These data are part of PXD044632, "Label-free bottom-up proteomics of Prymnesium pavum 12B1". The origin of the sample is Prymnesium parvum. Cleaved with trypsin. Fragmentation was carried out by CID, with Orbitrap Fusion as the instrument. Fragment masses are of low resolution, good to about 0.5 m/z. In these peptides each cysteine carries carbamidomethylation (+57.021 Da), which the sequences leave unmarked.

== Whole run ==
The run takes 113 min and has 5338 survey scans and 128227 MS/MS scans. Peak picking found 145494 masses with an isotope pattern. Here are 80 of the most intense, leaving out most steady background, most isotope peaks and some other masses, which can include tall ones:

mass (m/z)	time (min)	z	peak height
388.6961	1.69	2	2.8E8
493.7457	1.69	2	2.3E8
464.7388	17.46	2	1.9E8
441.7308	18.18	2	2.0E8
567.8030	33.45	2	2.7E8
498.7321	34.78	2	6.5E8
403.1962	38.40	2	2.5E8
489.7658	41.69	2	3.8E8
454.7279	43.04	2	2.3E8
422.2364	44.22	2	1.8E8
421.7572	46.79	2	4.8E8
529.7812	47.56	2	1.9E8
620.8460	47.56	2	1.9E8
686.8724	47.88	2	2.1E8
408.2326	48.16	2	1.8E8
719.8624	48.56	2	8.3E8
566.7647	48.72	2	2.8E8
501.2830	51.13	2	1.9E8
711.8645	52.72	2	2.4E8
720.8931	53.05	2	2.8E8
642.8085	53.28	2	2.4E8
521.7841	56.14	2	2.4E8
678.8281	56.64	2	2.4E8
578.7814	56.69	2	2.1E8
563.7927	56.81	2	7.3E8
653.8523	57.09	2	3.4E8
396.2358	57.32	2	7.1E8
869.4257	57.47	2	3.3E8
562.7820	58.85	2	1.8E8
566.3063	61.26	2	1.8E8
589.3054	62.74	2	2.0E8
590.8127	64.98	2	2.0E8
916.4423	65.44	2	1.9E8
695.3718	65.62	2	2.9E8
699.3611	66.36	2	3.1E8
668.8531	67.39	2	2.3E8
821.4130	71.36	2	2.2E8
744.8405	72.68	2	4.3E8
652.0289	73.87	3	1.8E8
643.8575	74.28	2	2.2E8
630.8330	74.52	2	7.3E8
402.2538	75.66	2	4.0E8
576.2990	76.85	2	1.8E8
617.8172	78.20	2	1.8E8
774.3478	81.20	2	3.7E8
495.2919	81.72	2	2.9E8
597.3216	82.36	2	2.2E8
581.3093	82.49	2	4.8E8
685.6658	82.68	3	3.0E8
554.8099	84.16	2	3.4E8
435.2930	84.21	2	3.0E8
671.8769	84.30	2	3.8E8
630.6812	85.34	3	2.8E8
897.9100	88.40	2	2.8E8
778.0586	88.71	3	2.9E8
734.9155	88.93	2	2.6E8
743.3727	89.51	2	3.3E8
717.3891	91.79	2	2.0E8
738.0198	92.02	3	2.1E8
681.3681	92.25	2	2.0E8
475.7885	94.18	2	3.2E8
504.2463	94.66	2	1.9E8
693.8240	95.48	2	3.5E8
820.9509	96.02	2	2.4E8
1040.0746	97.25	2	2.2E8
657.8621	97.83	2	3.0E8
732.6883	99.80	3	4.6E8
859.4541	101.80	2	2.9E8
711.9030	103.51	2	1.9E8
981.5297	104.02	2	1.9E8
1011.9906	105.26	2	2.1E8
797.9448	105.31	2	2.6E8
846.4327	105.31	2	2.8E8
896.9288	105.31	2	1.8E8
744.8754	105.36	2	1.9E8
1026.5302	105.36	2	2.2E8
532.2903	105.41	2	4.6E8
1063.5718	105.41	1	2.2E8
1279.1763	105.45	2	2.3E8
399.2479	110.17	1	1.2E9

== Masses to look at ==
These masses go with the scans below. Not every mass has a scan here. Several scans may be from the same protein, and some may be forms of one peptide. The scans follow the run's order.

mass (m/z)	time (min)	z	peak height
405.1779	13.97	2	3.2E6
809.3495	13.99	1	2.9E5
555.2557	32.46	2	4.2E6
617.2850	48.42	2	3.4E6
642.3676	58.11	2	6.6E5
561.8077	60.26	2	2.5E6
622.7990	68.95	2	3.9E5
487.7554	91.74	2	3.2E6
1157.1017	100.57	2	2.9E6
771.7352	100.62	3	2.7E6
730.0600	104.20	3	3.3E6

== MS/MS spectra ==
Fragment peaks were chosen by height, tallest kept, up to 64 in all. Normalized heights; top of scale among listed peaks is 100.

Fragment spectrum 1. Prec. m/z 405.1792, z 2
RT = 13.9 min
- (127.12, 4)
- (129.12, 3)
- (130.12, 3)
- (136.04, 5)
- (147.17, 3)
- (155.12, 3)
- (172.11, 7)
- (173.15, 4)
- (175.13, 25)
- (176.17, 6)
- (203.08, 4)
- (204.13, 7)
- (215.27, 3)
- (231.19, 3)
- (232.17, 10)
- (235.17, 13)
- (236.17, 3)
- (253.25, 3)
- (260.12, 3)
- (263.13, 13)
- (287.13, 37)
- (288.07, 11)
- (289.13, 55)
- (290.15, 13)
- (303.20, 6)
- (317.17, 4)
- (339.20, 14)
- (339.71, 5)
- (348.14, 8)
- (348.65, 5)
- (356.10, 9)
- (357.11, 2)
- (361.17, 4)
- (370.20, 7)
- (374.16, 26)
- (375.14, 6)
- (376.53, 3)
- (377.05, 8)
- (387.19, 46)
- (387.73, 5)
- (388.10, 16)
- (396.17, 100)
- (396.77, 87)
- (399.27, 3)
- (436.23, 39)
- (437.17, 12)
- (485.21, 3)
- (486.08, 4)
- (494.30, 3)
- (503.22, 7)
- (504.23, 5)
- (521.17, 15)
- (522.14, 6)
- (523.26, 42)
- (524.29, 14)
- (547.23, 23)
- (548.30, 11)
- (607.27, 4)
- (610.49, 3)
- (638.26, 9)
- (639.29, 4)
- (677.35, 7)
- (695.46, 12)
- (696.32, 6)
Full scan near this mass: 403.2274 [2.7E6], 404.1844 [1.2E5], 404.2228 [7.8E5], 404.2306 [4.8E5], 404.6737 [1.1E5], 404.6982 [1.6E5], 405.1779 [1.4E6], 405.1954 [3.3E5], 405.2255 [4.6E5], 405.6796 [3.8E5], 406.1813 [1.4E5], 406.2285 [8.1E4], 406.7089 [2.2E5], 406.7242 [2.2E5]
Proposed peptides:
1) GGGDSFGGR - near certain
From: RRM domain-containing protein (AB1Y20_006606, A0AB34IZB2)
Ion assignments:
ion	m/z
b3+	172.11
y1+	175.13
y2+	232.17
b4+	287.13
y3+	289.13
y7-H2O++	339.20
b5-H2O+	356.10
b5-H2O+ 13C	357.11
b5+	374.16
b5+ 13C	375.14
precursor-H2O++	396.17
y4+	436.23
y4+ 13C	437.17
b6-H2O+	503.22
b6+	521.17
b6+ 13C	522.14
y5+	523.26
y5+ 13C	524.29
a8+	607.27
y6+	638.26
y6+ 13C	639.29
y7-H2O+	677.35
y7+	695.46
y7+ 13C	696.32

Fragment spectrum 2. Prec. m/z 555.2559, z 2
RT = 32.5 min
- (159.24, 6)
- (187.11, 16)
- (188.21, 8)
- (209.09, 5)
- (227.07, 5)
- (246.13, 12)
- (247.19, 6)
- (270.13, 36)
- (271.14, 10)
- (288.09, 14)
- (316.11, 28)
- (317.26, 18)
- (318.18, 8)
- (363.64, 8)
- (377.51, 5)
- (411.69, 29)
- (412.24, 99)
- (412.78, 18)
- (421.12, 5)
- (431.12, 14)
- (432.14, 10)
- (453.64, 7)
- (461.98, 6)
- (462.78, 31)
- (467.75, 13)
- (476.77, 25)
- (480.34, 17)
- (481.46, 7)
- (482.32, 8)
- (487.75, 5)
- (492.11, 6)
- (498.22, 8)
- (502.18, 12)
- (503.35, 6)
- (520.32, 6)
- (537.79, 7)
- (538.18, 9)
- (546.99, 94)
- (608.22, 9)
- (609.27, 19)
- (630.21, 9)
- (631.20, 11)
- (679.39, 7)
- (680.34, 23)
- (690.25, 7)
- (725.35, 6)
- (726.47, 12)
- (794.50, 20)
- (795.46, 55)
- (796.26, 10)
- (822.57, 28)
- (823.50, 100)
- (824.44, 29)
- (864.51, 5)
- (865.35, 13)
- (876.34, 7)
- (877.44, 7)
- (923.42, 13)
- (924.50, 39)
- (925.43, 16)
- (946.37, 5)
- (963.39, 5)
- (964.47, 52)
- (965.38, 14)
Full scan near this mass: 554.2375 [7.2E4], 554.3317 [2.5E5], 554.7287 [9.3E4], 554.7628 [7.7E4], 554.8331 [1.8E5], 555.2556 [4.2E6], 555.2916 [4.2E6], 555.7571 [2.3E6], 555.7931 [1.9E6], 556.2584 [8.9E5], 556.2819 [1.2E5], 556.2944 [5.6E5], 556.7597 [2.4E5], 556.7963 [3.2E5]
Proposed peptides:
1) DAEDAQYAVK - near certain
From: RRM domain-containing protein (AB1Y20_006606, A0AB34IZB2)
Ion assignments:
ion	m/z
a2+	159.24
b2+	187.11
y2+	246.13
a3+	288.09
b3+	316.11
y3+	317.26
b4+	431.12
y4+	480.34
y4+ 13C	481.46
b5+	502.18
b6+	630.21
y6+	679.39
y7+	794.50
b8+	864.51
y8+	923.42
b9-NH3+	946.37
b9+	963.39

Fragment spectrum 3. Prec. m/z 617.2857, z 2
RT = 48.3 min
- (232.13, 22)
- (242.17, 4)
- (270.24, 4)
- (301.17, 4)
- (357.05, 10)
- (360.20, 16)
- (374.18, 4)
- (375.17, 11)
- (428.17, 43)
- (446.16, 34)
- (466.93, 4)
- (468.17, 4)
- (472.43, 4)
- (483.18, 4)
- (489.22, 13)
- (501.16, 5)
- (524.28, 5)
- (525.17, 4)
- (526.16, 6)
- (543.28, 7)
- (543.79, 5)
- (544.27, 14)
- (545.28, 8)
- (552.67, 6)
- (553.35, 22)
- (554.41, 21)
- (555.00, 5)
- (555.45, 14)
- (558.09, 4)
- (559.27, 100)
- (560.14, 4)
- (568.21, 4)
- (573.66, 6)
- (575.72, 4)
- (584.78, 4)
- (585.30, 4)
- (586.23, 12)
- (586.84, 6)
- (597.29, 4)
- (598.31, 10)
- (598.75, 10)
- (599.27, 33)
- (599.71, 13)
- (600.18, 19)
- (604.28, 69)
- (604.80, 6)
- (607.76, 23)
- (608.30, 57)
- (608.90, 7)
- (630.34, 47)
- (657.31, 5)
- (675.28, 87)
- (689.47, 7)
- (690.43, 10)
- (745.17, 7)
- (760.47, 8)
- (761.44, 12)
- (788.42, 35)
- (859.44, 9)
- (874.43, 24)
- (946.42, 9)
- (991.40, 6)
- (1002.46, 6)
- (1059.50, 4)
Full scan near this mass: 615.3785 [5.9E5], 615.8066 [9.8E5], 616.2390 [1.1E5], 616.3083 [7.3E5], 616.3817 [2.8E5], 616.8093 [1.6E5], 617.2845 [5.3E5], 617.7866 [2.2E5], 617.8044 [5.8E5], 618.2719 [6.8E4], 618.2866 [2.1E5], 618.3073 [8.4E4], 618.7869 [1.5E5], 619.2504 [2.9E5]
Proposed peptides:
1) [+42.0106]-SSASALADEQGR - near certain
From: RRM domain-containing protein (AB1Y20_006606, A0AB34IZB2)
Ion assignments:
ion	m/z
y2+	232.13
b3-H2O+	270.24
b4-H2O+	357.05
y3+	360.20
b4+	375.17
b5-H2O+	428.17
b5+	446.16
y4+	489.22
b6+	559.27
b6+ 13C	560.14
y5-H2O+	586.23
y5+	604.28
precursor-H2O++	608.30
b7+	630.34
y6-H2O+	657.31
y6+	675.28
y7+	788.42
y8+	859.44
b9+	874.43
y9+	946.42
b10+	1002.46
b11+	1059.50

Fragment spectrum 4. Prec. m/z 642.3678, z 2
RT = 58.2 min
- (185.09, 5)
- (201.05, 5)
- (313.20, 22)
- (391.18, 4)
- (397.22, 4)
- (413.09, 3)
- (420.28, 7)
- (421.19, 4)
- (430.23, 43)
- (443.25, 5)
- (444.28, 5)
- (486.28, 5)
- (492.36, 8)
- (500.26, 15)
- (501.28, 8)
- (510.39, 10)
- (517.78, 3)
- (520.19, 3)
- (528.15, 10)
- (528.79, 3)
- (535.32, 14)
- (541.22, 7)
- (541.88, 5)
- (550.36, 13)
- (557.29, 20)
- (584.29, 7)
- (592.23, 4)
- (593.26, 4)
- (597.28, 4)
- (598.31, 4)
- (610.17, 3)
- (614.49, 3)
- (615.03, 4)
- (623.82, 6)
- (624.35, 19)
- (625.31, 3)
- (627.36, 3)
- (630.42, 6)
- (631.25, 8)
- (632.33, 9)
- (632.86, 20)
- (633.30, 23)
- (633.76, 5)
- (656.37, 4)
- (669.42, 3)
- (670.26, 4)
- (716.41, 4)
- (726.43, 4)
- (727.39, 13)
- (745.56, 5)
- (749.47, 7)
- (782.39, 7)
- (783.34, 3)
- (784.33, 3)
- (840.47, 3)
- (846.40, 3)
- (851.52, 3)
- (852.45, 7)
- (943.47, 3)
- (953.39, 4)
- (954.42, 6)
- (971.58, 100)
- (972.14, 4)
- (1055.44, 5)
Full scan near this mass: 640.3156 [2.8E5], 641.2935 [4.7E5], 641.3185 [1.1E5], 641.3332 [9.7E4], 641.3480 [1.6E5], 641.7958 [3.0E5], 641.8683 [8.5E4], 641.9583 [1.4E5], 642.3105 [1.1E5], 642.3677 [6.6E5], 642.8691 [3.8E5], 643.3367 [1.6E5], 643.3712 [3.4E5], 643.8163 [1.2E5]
Proposed peptides:
1) ALQPEPLPPPPK - near certain
From: Uncharacterized protein (AB1Y20_023543, A0AB34JF24)
Ion assignments:
ion	m/z
b2+	185.09
b3+	313.20
y4-H2O+	420.28
y5+	535.32
y10++	550.36
y6-NH3+	631.25
precursor-H2O++	633.30
y7-H2O+	727.39
y7+	745.56
b7+	749.47
b8+	846.40
b9+	943.47
y9+	971.58

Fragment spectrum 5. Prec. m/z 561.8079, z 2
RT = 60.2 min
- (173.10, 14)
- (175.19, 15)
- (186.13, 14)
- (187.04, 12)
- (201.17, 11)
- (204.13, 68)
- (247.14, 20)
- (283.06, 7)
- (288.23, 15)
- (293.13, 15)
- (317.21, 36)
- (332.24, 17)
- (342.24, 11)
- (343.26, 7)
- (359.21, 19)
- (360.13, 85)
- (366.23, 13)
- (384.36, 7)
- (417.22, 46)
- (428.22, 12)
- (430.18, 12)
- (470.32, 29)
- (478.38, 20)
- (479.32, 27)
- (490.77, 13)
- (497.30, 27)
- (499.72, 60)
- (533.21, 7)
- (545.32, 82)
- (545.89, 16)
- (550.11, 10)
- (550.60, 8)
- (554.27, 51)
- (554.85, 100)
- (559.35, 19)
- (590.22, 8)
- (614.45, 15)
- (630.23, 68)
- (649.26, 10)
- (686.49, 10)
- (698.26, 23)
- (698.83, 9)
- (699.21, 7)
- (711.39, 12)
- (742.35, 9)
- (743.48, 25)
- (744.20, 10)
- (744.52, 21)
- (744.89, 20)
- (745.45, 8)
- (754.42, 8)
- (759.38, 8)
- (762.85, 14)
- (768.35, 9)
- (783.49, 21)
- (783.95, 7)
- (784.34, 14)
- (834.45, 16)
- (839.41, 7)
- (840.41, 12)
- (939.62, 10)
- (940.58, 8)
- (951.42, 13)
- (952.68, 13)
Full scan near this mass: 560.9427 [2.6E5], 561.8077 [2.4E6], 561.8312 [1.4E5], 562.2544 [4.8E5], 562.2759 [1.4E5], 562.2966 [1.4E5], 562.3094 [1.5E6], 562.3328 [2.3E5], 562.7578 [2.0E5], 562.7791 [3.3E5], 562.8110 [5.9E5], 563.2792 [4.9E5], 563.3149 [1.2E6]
Proposed peptides: unidentified

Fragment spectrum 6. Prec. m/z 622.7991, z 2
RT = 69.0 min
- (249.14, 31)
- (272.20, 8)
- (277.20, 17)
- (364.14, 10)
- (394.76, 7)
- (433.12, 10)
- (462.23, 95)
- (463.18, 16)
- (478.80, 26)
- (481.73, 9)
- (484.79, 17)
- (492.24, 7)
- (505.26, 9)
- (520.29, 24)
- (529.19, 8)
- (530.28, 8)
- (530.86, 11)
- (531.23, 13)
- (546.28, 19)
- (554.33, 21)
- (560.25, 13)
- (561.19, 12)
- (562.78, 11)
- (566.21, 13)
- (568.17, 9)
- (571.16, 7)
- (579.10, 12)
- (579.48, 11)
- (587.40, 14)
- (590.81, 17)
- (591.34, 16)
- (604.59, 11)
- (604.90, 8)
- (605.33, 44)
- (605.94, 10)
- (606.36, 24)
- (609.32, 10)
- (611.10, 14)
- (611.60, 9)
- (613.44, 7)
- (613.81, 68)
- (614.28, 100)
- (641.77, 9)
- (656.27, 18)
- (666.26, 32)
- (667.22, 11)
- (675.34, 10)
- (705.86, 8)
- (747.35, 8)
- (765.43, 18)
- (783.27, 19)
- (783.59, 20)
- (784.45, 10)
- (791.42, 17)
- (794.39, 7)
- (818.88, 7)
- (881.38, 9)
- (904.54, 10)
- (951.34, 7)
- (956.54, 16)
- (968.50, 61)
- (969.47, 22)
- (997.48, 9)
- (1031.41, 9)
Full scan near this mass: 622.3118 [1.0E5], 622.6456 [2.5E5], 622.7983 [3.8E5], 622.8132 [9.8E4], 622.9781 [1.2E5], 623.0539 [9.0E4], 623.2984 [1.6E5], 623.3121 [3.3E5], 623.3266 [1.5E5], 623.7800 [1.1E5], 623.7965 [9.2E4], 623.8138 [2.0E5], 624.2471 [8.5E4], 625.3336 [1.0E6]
Proposed peptides:
1) YLSSQGFPAM[+15.9949]K - near certain
From: PsbP C-terminal domain-containing protein (AB1Y20_006732, A0AB34IZ79)
Ion assignments:
ion	m/z
a2+	249.14
b2+	277.20
b3+	364.14
b4-H2O+	433.12
y4+	462.23
y4+ 13C	463.18
y9++	484.79
b5+	579.10
y5+	609.32
precursor-H2O++	614.28
y6+	666.26
y6+ 13C	667.22
b7-H2O+	765.43
b7+	783.27
y7+	794.39
y8+	881.38
y9+	968.50
y9+ 13C	969.47

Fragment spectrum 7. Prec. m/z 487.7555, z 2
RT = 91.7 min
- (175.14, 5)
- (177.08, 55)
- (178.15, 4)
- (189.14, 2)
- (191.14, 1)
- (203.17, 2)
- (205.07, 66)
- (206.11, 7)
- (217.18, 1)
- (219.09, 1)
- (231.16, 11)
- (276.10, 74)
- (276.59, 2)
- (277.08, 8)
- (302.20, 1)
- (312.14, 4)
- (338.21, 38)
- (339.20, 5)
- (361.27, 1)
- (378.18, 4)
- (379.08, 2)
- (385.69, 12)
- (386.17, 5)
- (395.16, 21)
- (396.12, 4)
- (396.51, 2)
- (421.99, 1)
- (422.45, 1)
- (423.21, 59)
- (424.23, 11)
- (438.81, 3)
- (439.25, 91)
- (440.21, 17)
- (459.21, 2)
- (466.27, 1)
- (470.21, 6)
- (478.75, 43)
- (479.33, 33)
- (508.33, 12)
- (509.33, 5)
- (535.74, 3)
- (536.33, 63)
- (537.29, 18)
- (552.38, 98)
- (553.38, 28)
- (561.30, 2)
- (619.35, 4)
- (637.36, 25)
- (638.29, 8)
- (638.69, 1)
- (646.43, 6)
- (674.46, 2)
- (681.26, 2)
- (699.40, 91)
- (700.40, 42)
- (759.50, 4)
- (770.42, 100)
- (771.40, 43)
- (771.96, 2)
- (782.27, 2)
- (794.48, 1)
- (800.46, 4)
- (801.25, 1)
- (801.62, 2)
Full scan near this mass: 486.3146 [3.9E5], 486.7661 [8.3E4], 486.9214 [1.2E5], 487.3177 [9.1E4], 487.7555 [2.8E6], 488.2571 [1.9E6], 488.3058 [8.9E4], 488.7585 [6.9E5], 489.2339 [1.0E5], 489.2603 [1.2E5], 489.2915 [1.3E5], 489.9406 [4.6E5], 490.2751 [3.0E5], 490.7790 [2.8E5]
Proposed peptides:
1) GFAFLTYR - near certain
From: RRM domain-containing protein (AB1Y20_006606, A0AB34IZB2)
Ion assignments:
ion	m/z
y1+	175.14
a2+	177.08
b2+	205.07
b3+	276.10
y4++	276.59
y2+	338.21
y6++	385.69
a4+	395.16
b4+	423.21
b4+ 13C	424.23
y3+	439.25
y3+ 13C	440.21
precursor-H2O++	478.75
a5+	508.33
b5+	536.33
b5+ 13C	537.29
y4+	552.38
y4+ 13C	553.38
b6-H2O+	619.35
b6+	637.36
b6+ 13C	638.29
y5+	699.40
y5+ 13C	700.40
y6+	770.42
y6+ 13C	771.40
b7+	800.46

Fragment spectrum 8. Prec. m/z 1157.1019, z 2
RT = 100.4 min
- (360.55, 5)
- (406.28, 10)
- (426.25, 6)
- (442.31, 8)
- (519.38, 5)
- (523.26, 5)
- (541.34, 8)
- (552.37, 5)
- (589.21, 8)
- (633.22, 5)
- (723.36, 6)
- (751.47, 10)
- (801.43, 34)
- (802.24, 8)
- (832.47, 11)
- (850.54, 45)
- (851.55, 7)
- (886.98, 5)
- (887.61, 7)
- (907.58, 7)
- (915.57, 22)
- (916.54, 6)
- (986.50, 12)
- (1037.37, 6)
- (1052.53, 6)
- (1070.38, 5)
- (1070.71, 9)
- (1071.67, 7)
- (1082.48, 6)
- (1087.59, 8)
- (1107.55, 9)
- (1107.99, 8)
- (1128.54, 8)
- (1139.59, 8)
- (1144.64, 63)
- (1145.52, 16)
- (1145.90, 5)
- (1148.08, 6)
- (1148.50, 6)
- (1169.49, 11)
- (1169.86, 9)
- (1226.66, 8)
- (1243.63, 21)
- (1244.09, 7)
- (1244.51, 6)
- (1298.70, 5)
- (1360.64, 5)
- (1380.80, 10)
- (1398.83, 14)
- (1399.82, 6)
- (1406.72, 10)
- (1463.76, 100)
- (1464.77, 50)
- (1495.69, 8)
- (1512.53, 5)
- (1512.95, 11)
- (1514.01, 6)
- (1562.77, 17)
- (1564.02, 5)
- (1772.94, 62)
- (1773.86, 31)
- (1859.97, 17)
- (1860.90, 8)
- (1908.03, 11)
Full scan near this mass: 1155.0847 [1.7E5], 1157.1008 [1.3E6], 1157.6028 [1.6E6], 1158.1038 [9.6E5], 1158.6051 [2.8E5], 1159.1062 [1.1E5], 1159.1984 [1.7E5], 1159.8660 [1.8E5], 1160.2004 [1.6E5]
Proposed peptides:
1) VPSGLSPLVGYVGTANPANIDGSK - near certain
From: PsbP C-terminal domain-containing protein (AB1Y20_006732, A0AB34IZ79)
Ion assignments:
ion	m/z
y4+	406.28
a5+	426.25
y5+	519.38
b6-H2O+	523.26
b6+	541.34
y6+	633.22
b8+	751.47
y8+	801.43
y8+ 13C	802.24
b9-H2O+	832.47
b9+	850.54
b9+ 13C	851.55
y18++	886.98
b10+	907.58
y9+	915.57
y9+ 13C	916.54
y10+	986.50
b11-H2O+	1052.53
b11+	1070.71
b11+ 13C	1071.67
y11+	1087.59
y23++	1107.55
y12+	1144.64
y12+ 13C	1145.52
precursor-H2O++	1148.08
b12+	1169.86
b13+	1226.66
y13+	1243.63
b15-H2O+	1380.80
b15+	1398.83
b15+ 13C	1399.82
y14+	1406.72
y15+	1463.76
y15+ 13C	1464.77
b16-NH3+	1495.69
b16+	1512.95
b16+ 13C	1514.01
y16+	1562.77
y18+	1772.94
y18+ 13C	1773.86
y19+	1859.97
y19+ 13C	1860.90
b20+	1908.03

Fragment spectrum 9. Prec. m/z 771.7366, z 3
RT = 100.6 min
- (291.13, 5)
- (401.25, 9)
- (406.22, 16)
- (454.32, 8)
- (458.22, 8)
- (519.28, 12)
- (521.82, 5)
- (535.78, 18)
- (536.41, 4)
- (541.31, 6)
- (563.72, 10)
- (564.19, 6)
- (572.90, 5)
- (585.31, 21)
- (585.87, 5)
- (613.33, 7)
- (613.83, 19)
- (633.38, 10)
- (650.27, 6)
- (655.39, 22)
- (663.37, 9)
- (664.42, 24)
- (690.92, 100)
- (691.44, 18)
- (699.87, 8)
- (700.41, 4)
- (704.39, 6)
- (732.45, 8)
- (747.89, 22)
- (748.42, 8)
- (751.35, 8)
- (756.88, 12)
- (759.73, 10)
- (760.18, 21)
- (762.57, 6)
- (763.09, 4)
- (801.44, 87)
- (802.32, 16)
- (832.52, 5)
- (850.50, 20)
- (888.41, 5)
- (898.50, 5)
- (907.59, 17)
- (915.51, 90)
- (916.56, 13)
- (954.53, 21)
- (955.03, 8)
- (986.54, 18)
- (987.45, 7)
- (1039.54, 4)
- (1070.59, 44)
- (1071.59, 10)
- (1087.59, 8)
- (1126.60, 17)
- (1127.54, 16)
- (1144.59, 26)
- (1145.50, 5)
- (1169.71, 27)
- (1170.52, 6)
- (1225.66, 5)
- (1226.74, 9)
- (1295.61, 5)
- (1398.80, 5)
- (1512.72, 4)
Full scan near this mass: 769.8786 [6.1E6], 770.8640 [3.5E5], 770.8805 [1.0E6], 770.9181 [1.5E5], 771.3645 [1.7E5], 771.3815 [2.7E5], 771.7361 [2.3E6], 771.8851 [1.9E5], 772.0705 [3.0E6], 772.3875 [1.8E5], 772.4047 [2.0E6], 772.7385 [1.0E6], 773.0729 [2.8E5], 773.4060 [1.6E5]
Same neutral mass as scan 8, at another charge and at about the same time. The peaks in common include that scan's y4+, y5+, y6+, y8+, y9+, y10+, y11+ and y12+.
Proposed peptides:
1) VPSGLSPLVGYVGTANPANIDGSK - near certain
From: PsbP C-terminal domain-containing protein (AB1Y20_006732, A0AB34IZ79)
Ion assignments:
ion	m/z
y3+	291.13
y8++	401.25
y4+	406.22
b5+	454.32
y9++	458.22
y5+	519.28
b6+	541.31
y12++	572.90
b12++	585.31
y6+	633.38
b14-H2O++	655.39
b14++	664.42
b15-H2O++	690.92
b15++	699.87
y7+	704.39
y15++	732.45
b16-H2O++	747.89
b8+	751.35
b16++	756.88
y8+	801.44
y8+ 13C	802.32
b9+	850.50
b10+	907.59
y9+	915.51
y9+ 13C	916.56
b20++	954.53
y10+	986.54
y10+ 13C	987.45
b11+	1070.59
b11+ 13C	1071.59
y11+	1087.59
y12-H2O+	1126.60
y12+	1144.59
y12+ 13C	1145.50
b12+	1169.71
b12+ 13C	1170.52
y13-H2O+	1225.66
b13+	1226.74
b15+	1398.80
b16+	1512.72

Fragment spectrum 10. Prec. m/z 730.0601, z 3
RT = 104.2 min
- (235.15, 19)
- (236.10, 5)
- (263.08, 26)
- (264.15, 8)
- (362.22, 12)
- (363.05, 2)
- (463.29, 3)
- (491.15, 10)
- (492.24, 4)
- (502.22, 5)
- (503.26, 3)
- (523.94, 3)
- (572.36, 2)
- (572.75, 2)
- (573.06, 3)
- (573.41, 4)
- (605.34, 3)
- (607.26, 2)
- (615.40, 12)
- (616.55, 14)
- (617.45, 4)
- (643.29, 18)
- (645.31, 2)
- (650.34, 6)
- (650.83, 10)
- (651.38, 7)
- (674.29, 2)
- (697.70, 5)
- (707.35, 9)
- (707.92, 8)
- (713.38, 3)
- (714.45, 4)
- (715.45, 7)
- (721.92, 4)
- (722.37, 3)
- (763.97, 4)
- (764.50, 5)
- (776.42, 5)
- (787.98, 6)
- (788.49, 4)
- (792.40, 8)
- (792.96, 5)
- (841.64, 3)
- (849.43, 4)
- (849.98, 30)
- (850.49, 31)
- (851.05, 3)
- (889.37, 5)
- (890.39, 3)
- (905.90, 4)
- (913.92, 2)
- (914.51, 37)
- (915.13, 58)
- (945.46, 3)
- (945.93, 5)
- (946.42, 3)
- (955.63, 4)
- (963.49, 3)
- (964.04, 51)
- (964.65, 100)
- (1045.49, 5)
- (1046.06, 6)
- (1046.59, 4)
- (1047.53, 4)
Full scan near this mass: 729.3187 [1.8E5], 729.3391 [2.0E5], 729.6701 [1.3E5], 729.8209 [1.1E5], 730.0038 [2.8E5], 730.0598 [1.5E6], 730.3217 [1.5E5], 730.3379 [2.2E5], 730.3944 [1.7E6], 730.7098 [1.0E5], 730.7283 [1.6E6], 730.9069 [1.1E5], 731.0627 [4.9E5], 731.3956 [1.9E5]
Proposed peptides: none found

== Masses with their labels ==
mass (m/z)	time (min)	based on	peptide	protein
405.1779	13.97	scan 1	GGGDSFGGR	RRM domain-containing protein (A0AB34IZB2)
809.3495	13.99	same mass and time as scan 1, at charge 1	GGGDSFGGR	RRM domain-containing protein (A0AB34IZB2)
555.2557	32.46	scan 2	DAEDAQYAVK	RRM domain-containing protein (A0AB34IZB2)
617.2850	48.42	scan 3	[+42.0106]-SSASALADEQGR	RRM domain-containing protein (A0AB34IZB2)
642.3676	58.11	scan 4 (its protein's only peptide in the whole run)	ALQPEPLPPPPK	Uncharacterized protein (A0AB34JF24) (rests on one peptide)
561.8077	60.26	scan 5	unassigned	-
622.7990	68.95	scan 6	YLSSQGFPAM[+15.9949]K	PsbP C-terminal domain-containing protein (A0AB34IZ79)
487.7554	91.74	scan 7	GFAFLTYR	RRM domain-containing protein (A0AB34IZB2)
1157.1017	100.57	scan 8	VPSGLSPLVGYVGTANPANIDGSK	PsbP C-terminal domain-containing protein (A0AB34IZ79)
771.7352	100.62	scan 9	VPSGLSPLVGYVGTANPANIDGSK	PsbP C-terminal domain-containing protein (A0AB34IZ79)
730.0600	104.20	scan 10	unassigned	-

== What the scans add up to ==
- Scans 1, 2, 3 and 7: 4 peptides of RRM domain-containing protein (AB1Y20_006606, A0AB34IZB2). These scans cover residues 2-13, 54-71 and 95-103 of its 212 residues.
- Scans 6, 8 and 9: 2 peptides of PsbP C-terminal domain-containing protein (AB1Y20_006732, A0AB34IZ79). These scans cover residues 64-98 of its 270 residues.